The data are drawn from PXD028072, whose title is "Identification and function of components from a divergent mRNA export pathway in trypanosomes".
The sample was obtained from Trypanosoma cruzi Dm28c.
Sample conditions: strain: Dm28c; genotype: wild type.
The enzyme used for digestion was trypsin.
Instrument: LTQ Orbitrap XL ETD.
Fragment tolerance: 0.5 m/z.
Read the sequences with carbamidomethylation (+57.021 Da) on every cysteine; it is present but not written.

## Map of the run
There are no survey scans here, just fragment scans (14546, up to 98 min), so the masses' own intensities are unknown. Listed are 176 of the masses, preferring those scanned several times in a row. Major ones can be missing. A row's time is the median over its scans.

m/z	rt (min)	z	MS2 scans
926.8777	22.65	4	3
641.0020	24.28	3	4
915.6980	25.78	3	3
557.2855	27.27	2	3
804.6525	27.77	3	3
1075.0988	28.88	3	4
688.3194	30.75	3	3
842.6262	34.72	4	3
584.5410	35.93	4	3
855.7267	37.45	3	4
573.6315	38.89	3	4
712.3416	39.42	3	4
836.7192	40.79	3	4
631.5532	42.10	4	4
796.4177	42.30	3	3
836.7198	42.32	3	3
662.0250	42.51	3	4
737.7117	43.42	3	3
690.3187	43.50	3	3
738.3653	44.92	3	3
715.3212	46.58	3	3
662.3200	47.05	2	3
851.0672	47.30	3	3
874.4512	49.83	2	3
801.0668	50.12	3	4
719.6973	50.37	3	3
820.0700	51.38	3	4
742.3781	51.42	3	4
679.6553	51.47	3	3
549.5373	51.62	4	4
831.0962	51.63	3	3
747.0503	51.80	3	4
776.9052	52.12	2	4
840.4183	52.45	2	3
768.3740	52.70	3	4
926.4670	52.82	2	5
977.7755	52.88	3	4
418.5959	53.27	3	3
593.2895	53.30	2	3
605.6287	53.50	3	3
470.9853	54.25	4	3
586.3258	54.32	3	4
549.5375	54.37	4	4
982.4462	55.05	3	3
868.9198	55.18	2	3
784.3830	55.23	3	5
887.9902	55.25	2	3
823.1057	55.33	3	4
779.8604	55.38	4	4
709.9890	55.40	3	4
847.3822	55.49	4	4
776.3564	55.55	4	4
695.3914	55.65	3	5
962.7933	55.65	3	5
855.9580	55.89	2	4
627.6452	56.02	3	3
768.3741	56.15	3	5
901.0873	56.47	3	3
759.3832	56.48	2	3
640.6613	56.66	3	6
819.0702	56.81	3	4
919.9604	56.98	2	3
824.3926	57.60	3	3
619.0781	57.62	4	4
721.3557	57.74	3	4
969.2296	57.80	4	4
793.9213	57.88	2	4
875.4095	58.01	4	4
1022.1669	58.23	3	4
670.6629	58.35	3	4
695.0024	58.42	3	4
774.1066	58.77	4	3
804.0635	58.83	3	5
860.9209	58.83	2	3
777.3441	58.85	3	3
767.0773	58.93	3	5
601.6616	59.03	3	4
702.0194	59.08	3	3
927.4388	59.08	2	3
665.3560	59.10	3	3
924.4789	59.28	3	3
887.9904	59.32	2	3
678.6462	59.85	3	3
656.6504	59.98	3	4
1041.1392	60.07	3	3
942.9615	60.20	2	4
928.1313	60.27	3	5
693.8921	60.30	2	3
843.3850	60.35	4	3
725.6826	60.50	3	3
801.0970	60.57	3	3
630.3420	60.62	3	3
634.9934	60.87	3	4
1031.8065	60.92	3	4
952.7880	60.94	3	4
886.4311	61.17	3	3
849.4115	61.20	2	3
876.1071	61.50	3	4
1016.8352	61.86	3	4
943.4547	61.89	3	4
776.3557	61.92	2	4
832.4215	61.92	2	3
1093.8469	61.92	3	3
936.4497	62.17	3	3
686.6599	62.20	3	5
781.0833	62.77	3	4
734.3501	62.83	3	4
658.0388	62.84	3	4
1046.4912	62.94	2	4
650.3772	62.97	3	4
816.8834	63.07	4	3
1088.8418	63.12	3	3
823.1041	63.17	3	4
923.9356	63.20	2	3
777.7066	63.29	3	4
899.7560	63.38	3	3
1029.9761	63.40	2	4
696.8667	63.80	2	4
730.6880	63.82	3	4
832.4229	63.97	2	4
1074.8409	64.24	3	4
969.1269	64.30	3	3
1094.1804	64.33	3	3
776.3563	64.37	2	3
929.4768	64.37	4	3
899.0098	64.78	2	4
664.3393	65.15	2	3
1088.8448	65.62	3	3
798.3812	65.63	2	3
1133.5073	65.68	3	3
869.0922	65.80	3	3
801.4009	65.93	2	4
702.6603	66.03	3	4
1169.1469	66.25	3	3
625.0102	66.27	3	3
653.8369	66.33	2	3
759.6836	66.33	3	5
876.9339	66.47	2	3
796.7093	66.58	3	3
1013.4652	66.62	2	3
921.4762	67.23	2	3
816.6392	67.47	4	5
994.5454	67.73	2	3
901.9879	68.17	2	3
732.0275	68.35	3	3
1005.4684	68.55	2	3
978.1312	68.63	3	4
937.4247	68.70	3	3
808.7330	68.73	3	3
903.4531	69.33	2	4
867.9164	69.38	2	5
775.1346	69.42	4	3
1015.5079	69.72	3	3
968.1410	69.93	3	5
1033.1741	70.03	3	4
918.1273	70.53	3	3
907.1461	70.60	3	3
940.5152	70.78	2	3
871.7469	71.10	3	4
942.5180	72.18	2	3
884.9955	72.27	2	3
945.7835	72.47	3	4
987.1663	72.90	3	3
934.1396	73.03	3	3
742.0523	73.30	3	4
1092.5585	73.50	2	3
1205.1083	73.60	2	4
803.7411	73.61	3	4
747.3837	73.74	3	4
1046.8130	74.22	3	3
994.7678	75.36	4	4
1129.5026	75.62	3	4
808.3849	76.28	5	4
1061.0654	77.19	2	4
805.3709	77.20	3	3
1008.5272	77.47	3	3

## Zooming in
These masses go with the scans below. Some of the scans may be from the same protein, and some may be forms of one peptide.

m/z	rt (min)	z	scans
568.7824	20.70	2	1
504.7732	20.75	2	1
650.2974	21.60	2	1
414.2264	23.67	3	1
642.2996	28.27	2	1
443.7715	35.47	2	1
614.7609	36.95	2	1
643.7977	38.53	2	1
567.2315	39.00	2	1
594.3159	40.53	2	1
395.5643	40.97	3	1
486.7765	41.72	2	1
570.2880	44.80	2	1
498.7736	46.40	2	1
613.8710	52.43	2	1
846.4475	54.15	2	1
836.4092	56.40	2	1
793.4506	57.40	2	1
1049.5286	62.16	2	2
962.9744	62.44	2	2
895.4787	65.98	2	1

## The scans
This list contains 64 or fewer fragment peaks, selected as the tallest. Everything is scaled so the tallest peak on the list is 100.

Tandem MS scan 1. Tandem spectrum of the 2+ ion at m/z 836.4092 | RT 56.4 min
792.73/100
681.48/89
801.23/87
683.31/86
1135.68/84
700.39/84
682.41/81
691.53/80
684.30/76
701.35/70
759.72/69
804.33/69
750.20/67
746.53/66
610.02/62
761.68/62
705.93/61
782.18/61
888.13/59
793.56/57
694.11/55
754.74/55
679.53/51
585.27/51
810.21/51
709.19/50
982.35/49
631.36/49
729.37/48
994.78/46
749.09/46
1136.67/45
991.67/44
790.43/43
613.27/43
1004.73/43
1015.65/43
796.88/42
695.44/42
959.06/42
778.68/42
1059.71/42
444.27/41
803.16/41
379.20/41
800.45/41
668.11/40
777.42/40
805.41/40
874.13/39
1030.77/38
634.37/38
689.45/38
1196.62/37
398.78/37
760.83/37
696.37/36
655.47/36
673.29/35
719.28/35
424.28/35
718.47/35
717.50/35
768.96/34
Top hit: YFLLGSNWGASSGNAK
Conf.: very likely
Next best: n/a
From: Flagellum attachment zone protein 3 (TCDM_03809, V5BSM8)
What each peak is:
* 424.28 = b3
* 634.37 = y7
* 681.48 = b6
* 691.53 = y8
* 991.67 = y10
* 1135.68 = y12
* 1136.67 = y12+i
* 1196.62 = b11

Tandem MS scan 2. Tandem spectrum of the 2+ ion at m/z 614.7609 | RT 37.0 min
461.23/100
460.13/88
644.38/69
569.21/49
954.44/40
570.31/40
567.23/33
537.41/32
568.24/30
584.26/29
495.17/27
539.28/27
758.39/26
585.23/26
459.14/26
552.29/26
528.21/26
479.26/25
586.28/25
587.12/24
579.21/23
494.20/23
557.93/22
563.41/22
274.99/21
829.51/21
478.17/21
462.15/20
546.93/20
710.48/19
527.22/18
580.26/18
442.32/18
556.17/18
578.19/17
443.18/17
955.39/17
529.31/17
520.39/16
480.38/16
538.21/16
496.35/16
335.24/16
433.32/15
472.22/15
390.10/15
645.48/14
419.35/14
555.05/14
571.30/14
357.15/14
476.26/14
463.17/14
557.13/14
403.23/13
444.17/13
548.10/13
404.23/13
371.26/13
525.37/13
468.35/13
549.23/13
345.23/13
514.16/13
Top hit: NCDEFDITSK
Conf.: very likely
Next best: n/a
From: Aconitate hydratase (TCDM_02343, V5B6G9)
What each peak is:
* 274.99 = b2
* 335.24 = y3
* 390.10 = b3
* 557.93 = y9(2+)
* 563.41 = y5
* 710.48 = y6
* 954.44 = y8
* 955.39 = y8+i

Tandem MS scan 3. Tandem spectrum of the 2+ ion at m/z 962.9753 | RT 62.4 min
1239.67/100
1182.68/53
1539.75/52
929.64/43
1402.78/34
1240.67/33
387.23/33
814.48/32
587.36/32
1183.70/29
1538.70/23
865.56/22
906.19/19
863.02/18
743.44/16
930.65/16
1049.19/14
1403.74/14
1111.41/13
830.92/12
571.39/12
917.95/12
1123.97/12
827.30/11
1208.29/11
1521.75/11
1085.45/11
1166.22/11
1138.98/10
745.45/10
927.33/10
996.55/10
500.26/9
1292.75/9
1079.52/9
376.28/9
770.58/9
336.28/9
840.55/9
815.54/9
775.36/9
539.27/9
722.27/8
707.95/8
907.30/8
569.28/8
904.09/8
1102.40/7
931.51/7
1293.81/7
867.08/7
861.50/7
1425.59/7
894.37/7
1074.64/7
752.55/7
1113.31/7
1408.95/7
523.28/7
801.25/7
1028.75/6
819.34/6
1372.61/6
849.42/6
Top hit: FVEFYGPGVDNLSLPDR
Conf.: near certain
Next best: n/a
From: Aconitate hydratase (TCDM_02343, V5B6G9)
What each peak is:
* 376.28 = b3
* 387.23 = y3
* 500.26 = y4
* 523.28 = b4
* 569.28 = y5-H2O
* 587.36 = y5
* 743.44 = b6
* 775.36 = y14(2+)
* 814.48 = y7
* 815.54 = y7+i
* 830.92 = y15-H2O(2+)
* 840.55 = b7
* 929.64 = y8
* 930.65 = y8+i
* 996.55 = b9
* 1028.75 = y9
* 1085.45 = y10
* 1111.41 = b10
* 1182.68 = y11
* 1183.70 = y11+i
* 1239.67 = y12
* 1240.67 = y12+i
* 1402.78 = y13
* 1403.74 = y13+i
* 1425.59 = b13
* 1521.75 = b14-NH3
* 1538.70 = b14

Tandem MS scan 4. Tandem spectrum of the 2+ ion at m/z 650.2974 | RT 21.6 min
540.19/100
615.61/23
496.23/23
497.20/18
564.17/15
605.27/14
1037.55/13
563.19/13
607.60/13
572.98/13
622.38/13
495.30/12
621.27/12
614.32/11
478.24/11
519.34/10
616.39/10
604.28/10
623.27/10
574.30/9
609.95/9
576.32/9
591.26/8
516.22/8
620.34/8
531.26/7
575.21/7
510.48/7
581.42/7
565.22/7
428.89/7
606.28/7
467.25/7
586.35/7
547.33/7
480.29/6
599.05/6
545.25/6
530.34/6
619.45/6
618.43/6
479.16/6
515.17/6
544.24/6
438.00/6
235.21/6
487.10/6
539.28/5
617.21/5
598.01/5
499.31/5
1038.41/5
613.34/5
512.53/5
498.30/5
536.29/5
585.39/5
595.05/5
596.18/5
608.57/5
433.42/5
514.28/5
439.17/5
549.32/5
Top hit: YVATM[Oxidation]AADGGEAK
Conf.: very likely
Next best: n/a
From: Aconitate hydratase (TCDM_02343, V5B6G9)
What each peak is:
* 235.21 = a2
* 519.34 = y11(2+)
* 564.17 = b5-H2O
* 565.22 = b5-H2O+i
* 576.32 = y6
* 1037.55 = y11
* 1038.41 = y11+i

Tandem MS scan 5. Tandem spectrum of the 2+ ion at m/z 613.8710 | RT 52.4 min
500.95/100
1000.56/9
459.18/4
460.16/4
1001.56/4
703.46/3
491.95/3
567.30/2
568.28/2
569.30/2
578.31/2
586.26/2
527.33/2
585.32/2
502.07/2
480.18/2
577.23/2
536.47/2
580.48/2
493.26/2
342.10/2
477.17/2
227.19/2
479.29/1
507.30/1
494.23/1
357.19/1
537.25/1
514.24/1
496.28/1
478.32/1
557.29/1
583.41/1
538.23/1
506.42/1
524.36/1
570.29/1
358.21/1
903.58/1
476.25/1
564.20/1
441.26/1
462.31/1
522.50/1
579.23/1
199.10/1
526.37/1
Top hit: ILPSISNEILK
Conf.: near certain
Next best: n/a
From: Prohibitin (TCDM_03905, V5DJ73)
What each peak is:
* 491.95 = y9-H2O(2+)
* 500.95 = y9(2+)
* 703.46 = y6
* 1000.56 = y9
* 1001.56 = y9+i

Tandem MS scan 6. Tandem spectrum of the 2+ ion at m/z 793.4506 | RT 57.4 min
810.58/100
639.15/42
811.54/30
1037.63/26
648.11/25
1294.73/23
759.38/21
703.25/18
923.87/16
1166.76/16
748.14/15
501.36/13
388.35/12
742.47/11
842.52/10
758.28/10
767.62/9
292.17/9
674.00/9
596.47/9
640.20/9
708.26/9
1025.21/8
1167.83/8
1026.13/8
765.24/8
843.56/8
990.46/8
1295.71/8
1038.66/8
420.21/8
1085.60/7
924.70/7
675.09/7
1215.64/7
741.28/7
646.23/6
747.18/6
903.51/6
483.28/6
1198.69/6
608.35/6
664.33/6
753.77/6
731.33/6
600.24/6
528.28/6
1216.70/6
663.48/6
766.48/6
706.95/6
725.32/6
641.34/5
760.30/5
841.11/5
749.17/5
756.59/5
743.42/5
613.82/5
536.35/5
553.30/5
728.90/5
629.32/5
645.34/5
Top hit: YQQENIPLVIIAGK
Conf.: near certain
Next best: n/a
From: Aconitate hydratase (TCDM_02343, V5B6G9)
What each peak is:
* 292.17 = b2
* 388.35 = y4
* 420.21 = b3
* 483.28 = y5-H2O
* 501.36 = y5
* 639.15 = y12-H2O(2+)
* 645.34 = b5-H2O
* 646.23 = b5-NH3
* 648.11 = y12(2+)
* 758.28 = b6-H2O
* 759.38 = b6-NH3
* 760.30 = b6-NH3+i
* 810.58 = y8
* 811.54 = y8+i
* 1037.63 = y10
* 1038.66 = y10+i
* 1085.60 = b9
* 1166.76 = y11
* 1167.83 = y11+i
* 1198.69 = b10
* 1294.73 = y12 or b11-NH3

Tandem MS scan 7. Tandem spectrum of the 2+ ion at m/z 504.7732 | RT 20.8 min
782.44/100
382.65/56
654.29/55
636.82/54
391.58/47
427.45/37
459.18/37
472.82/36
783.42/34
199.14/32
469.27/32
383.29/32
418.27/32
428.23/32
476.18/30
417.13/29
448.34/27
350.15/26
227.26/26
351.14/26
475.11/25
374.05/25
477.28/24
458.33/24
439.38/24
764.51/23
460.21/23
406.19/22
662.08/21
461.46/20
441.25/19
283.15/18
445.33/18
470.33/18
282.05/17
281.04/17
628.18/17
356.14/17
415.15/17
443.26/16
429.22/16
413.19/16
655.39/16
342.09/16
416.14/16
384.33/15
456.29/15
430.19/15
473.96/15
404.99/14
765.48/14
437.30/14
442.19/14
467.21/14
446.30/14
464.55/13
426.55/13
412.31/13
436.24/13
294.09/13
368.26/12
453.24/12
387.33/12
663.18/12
Top hit: LLQTM[Oxidation]TGTK
Conf.: very likely
Next best: n/a
From: Prohibitin (TCDM_03905, V5DJ73)
What each peak is:
* 199.14 = a2
* 227.26 = b2
* 406.19 = y4
* 439.38 = b4-NH3 or y8-H2O(2+)
* 456.29 = b4
* 654.29 = y6
* 655.39 = y6+i
* 782.44 = y7
* 783.42 = y7+i

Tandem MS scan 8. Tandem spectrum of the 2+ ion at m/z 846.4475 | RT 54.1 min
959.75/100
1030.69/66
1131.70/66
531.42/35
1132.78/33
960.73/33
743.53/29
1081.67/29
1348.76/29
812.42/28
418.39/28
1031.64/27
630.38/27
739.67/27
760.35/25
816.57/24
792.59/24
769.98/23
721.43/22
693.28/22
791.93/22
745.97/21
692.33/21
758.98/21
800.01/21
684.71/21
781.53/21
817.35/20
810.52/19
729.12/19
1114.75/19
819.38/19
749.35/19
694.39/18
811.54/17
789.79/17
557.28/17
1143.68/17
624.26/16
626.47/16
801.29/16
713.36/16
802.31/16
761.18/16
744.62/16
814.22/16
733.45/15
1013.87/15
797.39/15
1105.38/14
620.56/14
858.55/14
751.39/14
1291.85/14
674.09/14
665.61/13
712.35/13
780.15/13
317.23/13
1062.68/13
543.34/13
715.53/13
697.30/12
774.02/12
Top hit: LTEGCTATDLVLTVAK
Conf.: near certain
Next best: n/a
From: Aconitate hydratase (TCDM_02343, V5B6G9)
What each peak is:
* 317.23 = y3
* 418.39 = y4
* 531.42 = y5
* 543.34 = b5-H2O
* 630.38 = y6
* 733.45 = b7
* 739.67 = y14(2+)
* 743.53 = y7
* 744.62 = y7+i
* 858.55 = y8
* 959.75 = y9
* 960.73 = y9+i
* 1030.69 = y10
* 1031.64 = y10+i
* 1131.70 = y11
* 1132.78 = y11+i
* 1143.68 = b11-H2O
* 1291.85 = y12
* 1348.76 = y13

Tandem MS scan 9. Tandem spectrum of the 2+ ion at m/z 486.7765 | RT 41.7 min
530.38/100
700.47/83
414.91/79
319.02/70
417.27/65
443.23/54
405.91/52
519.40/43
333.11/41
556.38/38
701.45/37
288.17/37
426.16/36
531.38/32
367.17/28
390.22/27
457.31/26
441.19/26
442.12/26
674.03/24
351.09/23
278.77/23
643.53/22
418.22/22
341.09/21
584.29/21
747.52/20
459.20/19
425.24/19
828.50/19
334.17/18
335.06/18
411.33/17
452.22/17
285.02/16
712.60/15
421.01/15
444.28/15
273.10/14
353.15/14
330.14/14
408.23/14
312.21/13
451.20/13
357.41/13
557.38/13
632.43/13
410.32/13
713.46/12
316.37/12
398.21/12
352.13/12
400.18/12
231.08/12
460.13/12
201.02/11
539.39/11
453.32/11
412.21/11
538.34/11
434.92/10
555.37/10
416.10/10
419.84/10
Top hit: SGQGLLELR
Conf.: near certain
Next best: n/a
From: Prohibitin (TCDM_03905, V5DJ73)
What each peak is:
* 273.10 = b3
* 288.17 = y2
* 330.14 = b4
* 414.91 = y7(2+)
* 417.27 = y3
* 418.22 = y3+i
* 425.24 = b5-H2O
* 443.23 = b5
* 444.28 = b5+i
* 530.38 = y4
* 531.38 = y4+i
* 538.34 = b6-H2O
* 556.38 = b6
* 557.38 = b6+i
* 643.53 = y5
* 700.47 = y6
* 701.45 = y6+i
* 828.50 = y7

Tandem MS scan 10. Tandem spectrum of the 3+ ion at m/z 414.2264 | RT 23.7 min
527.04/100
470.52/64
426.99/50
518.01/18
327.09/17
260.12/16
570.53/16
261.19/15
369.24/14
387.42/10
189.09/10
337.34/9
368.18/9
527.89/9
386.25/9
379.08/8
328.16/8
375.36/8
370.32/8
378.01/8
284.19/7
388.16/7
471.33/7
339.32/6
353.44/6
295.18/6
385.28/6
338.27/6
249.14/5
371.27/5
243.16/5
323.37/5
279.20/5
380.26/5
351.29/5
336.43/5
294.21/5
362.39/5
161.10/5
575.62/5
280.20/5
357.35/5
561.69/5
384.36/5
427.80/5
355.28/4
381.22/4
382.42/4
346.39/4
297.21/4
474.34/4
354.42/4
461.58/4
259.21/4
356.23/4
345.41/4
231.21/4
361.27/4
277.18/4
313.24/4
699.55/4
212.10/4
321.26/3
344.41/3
Top hit: TSLSPGSHVVTR
Conf.: near certain
Next best: n/a
From: Aconitate hydratase (TCDM_02343, V5B6G9)
What each peak is:
* 161.10 = a2
* 189.09 = b2
* 369.24 = y7-H2O(2+)
* 375.36 = y3 or b8-H2O(2+)
* 426.99 = y8(2+)
* 470.52 = y9(2+)
* 518.01 = y10-H2O(2+)
* 527.04 = y10(2+)
* 570.53 = y11(2+)

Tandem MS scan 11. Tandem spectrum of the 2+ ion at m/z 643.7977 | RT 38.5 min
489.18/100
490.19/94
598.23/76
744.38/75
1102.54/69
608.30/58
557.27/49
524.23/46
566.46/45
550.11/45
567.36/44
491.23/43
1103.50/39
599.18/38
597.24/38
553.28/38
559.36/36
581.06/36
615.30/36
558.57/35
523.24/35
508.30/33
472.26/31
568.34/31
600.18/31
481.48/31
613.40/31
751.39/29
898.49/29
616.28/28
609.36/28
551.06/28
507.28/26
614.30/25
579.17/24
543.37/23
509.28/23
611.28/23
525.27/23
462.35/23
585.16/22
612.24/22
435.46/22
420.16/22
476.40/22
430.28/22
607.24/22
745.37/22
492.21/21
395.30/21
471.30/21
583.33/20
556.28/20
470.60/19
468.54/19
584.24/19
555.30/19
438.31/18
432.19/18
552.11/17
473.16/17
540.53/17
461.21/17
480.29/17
Top hit: AIDDQGYEFTK
Conf.: near certain
Next best: n/a
From: Flagellar attachment zone protein 1 conserved domain-containing protein (TCDM_07422, V5BJ41)
What each peak is:
* 395.30 = y3
* 507.28 = y4-NH3
* 524.23 = y4
* 543.37 = b5
* 608.30 = y10(2+)
* 744.38 = y6
* 1102.54 = y9
* 1103.50 = y9+i

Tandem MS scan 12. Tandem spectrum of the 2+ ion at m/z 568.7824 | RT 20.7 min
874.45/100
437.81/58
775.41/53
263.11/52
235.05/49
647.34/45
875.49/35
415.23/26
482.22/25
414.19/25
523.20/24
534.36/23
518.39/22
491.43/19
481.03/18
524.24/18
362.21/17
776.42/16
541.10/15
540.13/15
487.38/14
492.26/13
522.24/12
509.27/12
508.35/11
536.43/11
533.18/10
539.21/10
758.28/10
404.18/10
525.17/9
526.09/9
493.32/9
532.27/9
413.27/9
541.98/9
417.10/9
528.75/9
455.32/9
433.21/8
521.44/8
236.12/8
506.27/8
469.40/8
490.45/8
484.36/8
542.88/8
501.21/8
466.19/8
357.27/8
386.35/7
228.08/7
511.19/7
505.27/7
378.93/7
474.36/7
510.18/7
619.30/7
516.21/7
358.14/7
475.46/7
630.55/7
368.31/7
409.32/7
Top hit: YVVQENEQK
Conf.: near certain
Next best: n/a
From: Prohibitin (TCDM_03905, V5DJ73)
What each peak is:
* 235.05 = a2
* 263.11 = b2
* 362.21 = b3
* 404.18 = y3
* 437.81 = y7(2+)
* 487.38 = y8(2+)
* 501.21 = y4-NH3
* 518.39 = y4
* 619.30 = b5
* 647.34 = y5
* 775.41 = y6
* 776.42 = y6+i
* 874.45 = y7
* 875.49 = y7+i

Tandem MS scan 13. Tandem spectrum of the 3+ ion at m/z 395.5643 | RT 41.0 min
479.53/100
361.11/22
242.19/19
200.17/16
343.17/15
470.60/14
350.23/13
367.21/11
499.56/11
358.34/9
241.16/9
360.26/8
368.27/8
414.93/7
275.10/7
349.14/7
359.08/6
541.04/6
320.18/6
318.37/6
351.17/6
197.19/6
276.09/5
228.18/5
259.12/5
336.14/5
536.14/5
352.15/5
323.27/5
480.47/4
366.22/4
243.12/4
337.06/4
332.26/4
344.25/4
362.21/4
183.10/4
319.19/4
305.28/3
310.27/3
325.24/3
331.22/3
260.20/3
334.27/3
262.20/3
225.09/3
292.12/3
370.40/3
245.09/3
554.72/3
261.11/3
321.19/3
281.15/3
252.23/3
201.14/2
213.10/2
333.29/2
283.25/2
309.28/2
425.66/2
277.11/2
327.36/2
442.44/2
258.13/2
Top hit: NIEIPFKPAR
Conf.: very likely
Next best: n/a
From: Aconitate hydratase (TCDM_02343, V5B6G9)
What each peak is:
* 200.17 = a2
* 343.17 = y3
* 470.60 = b8(2+) or y8-H2O(2+)
* 479.53 = y8(2+)

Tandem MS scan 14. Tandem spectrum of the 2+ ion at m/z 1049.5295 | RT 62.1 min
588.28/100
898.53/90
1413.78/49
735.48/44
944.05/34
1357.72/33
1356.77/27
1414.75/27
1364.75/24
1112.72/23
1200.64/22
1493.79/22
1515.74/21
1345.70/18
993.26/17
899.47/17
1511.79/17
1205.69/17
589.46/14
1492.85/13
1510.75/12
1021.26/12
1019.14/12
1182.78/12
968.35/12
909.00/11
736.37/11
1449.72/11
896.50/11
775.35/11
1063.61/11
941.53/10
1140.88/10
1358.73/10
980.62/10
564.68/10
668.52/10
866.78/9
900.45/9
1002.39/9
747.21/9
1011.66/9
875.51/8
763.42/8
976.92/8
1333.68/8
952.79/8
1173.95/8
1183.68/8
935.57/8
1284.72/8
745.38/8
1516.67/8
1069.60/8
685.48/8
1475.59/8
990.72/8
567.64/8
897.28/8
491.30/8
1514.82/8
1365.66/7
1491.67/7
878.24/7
Top hit: LVGEGQTGPFTIYFPTNEK
Conf.: near certain
Next best: n/a
From: Aconitate hydratase (TCDM_02343, V5B6G9)
What each peak is:
* 491.30 = y4
* 588.28 = y5
* 589.46 = y5+i
* 668.52 = b7-NH3
* 685.48 = b7
* 735.48 = y6
* 736.37 = y6+i
* 898.53 = y7
* 899.47 = y7+i
* 993.26 = y18(2+)
* 1011.66 = y8
* 1069.60 = b11-H2O
* 1112.72 = y9
* 1182.78 = b12-H2O
* 1200.64 = b12
* 1345.70 = b13-H2O
* 1356.77 = y11
* 1413.78 = y12
* 1414.75 = y12+i
* 1492.85 = b14-H2O
* 1493.79 = b14-NH3
* 1510.75 = b14
* 1514.82 = y13

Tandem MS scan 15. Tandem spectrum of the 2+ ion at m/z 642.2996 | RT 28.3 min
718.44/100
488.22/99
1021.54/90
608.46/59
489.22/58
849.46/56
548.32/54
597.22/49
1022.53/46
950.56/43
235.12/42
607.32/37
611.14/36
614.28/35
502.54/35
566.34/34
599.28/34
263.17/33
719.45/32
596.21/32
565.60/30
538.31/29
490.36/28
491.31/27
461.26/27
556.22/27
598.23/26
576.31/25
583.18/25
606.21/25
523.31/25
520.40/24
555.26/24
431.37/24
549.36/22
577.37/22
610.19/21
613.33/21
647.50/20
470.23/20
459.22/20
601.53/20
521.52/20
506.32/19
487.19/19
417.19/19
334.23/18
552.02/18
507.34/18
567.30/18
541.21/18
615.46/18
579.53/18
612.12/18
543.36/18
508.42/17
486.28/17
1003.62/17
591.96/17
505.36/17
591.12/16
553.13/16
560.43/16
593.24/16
Top hit: YVATMAADGGEAK
Conf.: near certain
Next best: n/a
From: Aconitate hydratase (TCDM_02343, V5B6G9)
What each peak is:
* 235.12 = a2
* 263.17 = b2
* 334.23 = b3
* 417.19 = b4-H2O
* 461.26 = y5
* 538.31 = a5
* 548.32 = b5-H2O
* 549.36 = b5-H2O+i
* 566.34 = b5
* 576.31 = y6
* 647.50 = y7
* 718.44 = y8
* 719.45 = y8+i
* 849.46 = y9
* 950.56 = y10
* 1021.54 = y11
* 1022.53 = y11+i

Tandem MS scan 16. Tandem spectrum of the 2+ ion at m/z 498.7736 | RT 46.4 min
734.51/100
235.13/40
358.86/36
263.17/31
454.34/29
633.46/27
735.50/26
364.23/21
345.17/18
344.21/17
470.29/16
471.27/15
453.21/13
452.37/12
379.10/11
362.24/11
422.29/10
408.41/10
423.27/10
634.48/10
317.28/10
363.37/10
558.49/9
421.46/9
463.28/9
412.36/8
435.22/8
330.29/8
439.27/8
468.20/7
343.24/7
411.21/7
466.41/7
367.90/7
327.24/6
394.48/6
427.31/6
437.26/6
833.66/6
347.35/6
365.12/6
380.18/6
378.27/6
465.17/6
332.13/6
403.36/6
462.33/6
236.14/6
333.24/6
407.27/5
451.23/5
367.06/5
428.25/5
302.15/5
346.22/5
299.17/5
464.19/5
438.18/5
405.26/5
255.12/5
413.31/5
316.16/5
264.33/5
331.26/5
Top hit: YVTPELFK
Conf.: very likely
Next best: n/a
From: Aconitate hydratase (TCDM_02343, V5B6G9)
What each peak is:
* 235.13 = a2
* 263.17 = b2
* 317.28 = y5(2+)
* 358.86 = y6-H2O(2+)
* 364.23 = b3
* 365.12 = b3+i
* 407.27 = y3
* 633.46 = y5
* 634.48 = y5+i
* 734.51 = y6
* 735.50 = y6+i

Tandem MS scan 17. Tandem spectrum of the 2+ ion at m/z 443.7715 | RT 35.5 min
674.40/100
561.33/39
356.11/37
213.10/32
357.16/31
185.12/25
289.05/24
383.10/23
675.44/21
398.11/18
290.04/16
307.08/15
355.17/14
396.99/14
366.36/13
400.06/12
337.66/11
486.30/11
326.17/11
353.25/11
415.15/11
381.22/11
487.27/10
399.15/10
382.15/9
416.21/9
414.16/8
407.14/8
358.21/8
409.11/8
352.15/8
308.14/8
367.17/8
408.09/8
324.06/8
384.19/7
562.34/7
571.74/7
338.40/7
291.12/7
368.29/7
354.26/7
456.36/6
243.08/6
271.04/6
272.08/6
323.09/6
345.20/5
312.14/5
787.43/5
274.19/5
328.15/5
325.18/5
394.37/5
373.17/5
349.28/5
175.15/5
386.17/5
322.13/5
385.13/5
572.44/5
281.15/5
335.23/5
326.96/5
Top hit: VLLESAVR
Conf.: likely
Next best: n/a
From: Aconitate hydratase (TCDM_02343, V5B6G9), if the peptide is right
What each peak is:
* 175.15 = y1
* 185.12 = a2
* 213.10 = b2
* 274.19 = y2
* 326.17 = b3
* 328.15 = y3-NH3
* 337.66 = y6(2+)
* 345.20 = y3
* 414.16 = y4-H2O
* 415.15 = y4-NH3
* 561.33 = y5
* 562.34 = y5+i
* 674.40 = y6
* 675.44 = y6+i
* 787.43 = y7

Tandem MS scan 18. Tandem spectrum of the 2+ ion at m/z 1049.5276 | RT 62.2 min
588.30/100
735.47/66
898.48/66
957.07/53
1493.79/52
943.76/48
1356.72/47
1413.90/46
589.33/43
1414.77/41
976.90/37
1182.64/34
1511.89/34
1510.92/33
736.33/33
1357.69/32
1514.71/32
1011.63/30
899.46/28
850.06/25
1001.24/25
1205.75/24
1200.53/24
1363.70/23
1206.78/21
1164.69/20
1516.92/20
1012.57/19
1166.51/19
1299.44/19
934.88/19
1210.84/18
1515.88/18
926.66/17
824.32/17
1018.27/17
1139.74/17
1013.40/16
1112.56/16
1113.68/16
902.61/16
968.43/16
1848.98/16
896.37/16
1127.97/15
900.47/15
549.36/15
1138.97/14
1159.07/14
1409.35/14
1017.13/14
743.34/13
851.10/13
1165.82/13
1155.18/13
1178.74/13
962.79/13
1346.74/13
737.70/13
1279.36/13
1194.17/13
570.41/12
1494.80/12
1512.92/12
Same precursor as scan 14 and at about the same time. The peaks in common include scan 14's y5, y6, y7, y8, y9, y11, y12 and y13.
Top hit: LVGEGQTGPFTIYFPTNEK
Conf.: near certain
Next best: n/a
From: Aconitate hydratase (TCDM_02343, V5B6G9)
What each peak is:
* 570.41 = y5-H2O
* 588.30 = y5
* 589.33 = y5+i
* 735.47 = y6
* 736.33 = y6+i
* 898.48 = y7
* 899.46 = y7+i
* 943.76 = y17(2+)
* 968.43 = b10-H2O
* 1011.63 = y8
* 1012.57 = y8+i
* 1112.56 = y9
* 1182.64 = b12-H2O
* 1200.53 = b12
* 1346.74 = b13-NH3
* 1356.72 = y11
* 1357.69 = y11+i
* 1363.70 = b13
* 1413.90 = y12
* 1414.77 = y12+i
* 1493.79 = b14-NH3
* 1494.80 = b14-NH3+i
* 1510.92 = b14
* 1511.89 = b14+i
* 1514.71 = y13
* 1515.88 = y13+i

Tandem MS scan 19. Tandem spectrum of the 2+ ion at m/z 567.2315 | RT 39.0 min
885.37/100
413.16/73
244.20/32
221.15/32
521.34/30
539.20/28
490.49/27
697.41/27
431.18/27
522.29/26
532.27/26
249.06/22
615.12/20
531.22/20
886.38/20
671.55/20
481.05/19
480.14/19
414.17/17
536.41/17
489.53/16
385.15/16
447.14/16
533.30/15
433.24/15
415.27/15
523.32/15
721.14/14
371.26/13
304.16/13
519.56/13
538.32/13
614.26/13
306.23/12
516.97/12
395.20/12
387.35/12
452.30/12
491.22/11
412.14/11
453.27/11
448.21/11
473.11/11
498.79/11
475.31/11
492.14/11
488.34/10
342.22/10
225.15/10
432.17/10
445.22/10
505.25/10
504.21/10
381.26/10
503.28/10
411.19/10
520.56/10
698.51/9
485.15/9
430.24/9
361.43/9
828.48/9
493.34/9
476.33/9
Top hit: TFGMDYDER
Conf.: very likely
Next best: n/a
From: Prohibitin (TCDM_03905, V5DJ73)
What each peak is:
* 221.15 = a2
* 249.06 = b2
* 304.16 = y2
* 306.23 = b3
* 516.97 = y8(2+)
* 697.41 = y5 or b6-H2O
* 828.48 = y6
* 885.37 = y7
* 886.38 = y7+i

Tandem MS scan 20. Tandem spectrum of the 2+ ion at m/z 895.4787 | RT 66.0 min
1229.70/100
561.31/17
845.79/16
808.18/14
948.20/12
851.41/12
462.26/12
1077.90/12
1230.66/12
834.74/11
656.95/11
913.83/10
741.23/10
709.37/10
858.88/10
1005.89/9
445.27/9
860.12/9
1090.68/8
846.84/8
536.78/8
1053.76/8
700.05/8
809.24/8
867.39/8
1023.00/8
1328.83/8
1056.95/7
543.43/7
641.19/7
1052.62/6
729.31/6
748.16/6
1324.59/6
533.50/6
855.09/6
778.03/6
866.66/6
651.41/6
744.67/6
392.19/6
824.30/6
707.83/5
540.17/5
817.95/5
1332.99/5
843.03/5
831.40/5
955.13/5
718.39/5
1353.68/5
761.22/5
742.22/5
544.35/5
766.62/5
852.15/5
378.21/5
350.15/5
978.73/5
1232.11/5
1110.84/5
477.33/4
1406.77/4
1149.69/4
Top hit: NVTFVPTDANLLLNMK
Conf.: very likely
Next best: n/a
From: Prohibitin (TCDM_03905, V5DJ73)
What each peak is:
* 392.19 = y3
* 445.27 = b4-NH3
* 462.26 = b4
* 543.43 = b5-H2O
* 561.31 = b5
* 741.23 = b7-H2O
* 742.22 = b7-H2O+i
* 845.79 = y7
* 846.84 = y7+i
* 1229.70 = y11
* 1230.66 = y11+i
* 1328.83 = y12

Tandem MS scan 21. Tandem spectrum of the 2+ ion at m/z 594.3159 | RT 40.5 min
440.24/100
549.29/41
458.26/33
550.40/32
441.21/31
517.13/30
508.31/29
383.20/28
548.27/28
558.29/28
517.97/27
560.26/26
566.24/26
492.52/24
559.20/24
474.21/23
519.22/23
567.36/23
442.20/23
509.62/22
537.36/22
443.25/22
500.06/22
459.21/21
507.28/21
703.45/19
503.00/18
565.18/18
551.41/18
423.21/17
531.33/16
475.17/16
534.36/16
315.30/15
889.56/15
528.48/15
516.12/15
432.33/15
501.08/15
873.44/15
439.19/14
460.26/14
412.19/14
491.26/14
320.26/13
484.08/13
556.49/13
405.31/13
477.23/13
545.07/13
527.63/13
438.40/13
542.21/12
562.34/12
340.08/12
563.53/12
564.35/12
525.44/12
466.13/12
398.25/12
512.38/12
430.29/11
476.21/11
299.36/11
Top hit: VAQWM[Oxidation]LQAPK
Conf.: very likely
Next best: n/a
From: Adenosine kinase (TCDM_01513, V5B941)
What each peak is:
* 299.36 = b3
* 315.30 = y3
* 556.49 = y5
* 703.45 = y6
* 873.44 = b7
* 889.56 = y7

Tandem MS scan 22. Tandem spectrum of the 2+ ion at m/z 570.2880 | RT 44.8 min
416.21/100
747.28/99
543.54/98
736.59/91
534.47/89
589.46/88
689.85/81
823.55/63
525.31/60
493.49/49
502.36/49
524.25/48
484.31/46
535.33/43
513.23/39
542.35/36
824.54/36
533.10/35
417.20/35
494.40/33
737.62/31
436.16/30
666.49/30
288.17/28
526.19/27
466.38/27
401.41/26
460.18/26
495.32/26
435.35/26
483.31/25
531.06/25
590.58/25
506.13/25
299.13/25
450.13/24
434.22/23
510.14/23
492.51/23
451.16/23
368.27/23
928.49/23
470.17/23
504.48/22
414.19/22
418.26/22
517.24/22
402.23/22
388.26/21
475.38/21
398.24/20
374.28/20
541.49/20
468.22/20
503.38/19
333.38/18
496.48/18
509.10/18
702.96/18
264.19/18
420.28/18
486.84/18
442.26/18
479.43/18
Top hit: GDGSSFSTILR
Conf.: near certain
Next best: n/a
From: Aconitate hydratase (TCDM_02343, V5B6G9)
What each peak is:
* 288.17 = y2
* 299.13 = b4-H2O
* 401.41 = y3
* 484.31 = y9(2+)
* 502.36 = y4
* 503.38 = y4+i
* 589.46 = y5
* 590.58 = y5+i
* 736.59 = y6
* 737.62 = y6+i
* 823.55 = y7
* 824.54 = y7+i

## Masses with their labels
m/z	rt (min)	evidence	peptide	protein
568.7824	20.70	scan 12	YVVQENEQK	Prohibitin (V5DJ73)
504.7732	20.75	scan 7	LLQTM[Oxidation]TGTK	Prohibitin (V5DJ73)
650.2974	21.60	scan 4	YVATM[Oxidation]AADGGEAK	Aconitate hydratase (V5B6G9)
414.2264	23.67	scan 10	TSLSPGSHVVTR	Aconitate hydratase (V5B6G9)
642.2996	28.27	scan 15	YVATMAADGGEAK	Aconitate hydratase (V5B6G9)
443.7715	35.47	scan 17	VLLESAVR (uncertain)	Aconitate hydratase (V5B6G9), if the peptide is right
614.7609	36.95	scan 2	NCDEFDITSK	Aconitate hydratase (V5B6G9)
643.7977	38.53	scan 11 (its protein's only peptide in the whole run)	AIDDQGYEFTK	Flagellar attachment zone protein 1 conserved domain-containing protein (V5BJ41) (rests on one peptide)
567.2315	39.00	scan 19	TFGMDYDER	Prohibitin (V5DJ73)
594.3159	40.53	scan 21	VAQWM[Oxidation]LQAPK	Adenosine kinase (V5B941)
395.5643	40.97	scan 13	NIEIPFKPAR	Aconitate hydratase (V5B6G9)
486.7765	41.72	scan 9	SGQGLLELR	Prohibitin (V5DJ73)
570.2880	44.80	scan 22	GDGSSFSTILR	Aconitate hydratase (V5B6G9)
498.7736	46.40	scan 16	YVTPELFK	Aconitate hydratase (V5B6G9)
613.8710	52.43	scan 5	ILPSISNEILK	Prohibitin (V5DJ73)
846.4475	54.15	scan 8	LTEGCTATDLVLTVAK	Aconitate hydratase (V5B6G9)
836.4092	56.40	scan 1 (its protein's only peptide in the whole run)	YFLLGSNWGASSGNAK	Flagellum attachment zone protein 3 (V5BSM8) (rests on one peptide)
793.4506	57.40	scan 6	YQQENIPLVIIAGK	Aconitate hydratase (V5B6G9)
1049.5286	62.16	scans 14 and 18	LVGEGQTGPFTIYFPTNEK	Aconitate hydratase (V5B6G9)
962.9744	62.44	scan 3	FVEFYGPGVDNLSLPDR	Aconitate hydratase (V5B6G9)
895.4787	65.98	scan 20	NVTFVPTDANLLLNMK	Prohibitin (V5DJ73)

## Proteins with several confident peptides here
- Scans 2, 3, 4, 6, 8, 10, 13, 14, 15, 16, 18 and 22: 10 peptides of Aconitate hydratase (TCDM_02343, V5B6G9). These scans cover residues 21-33, 61-70, 85-94, 263-278, 289-305, 478-489, 607-614, 737-755, 765-778 and 860-870 of its 956 residues. Scan 17 may belong here too.
- Scans 5, 7, 9, 12, 19 and 20: 6 peptides of Prohibitin (TCDM_03905, V5DJ73). These scans cover residues 72-80, 106-125, 195-203, 228-236 and 253-268 of its 272 residues.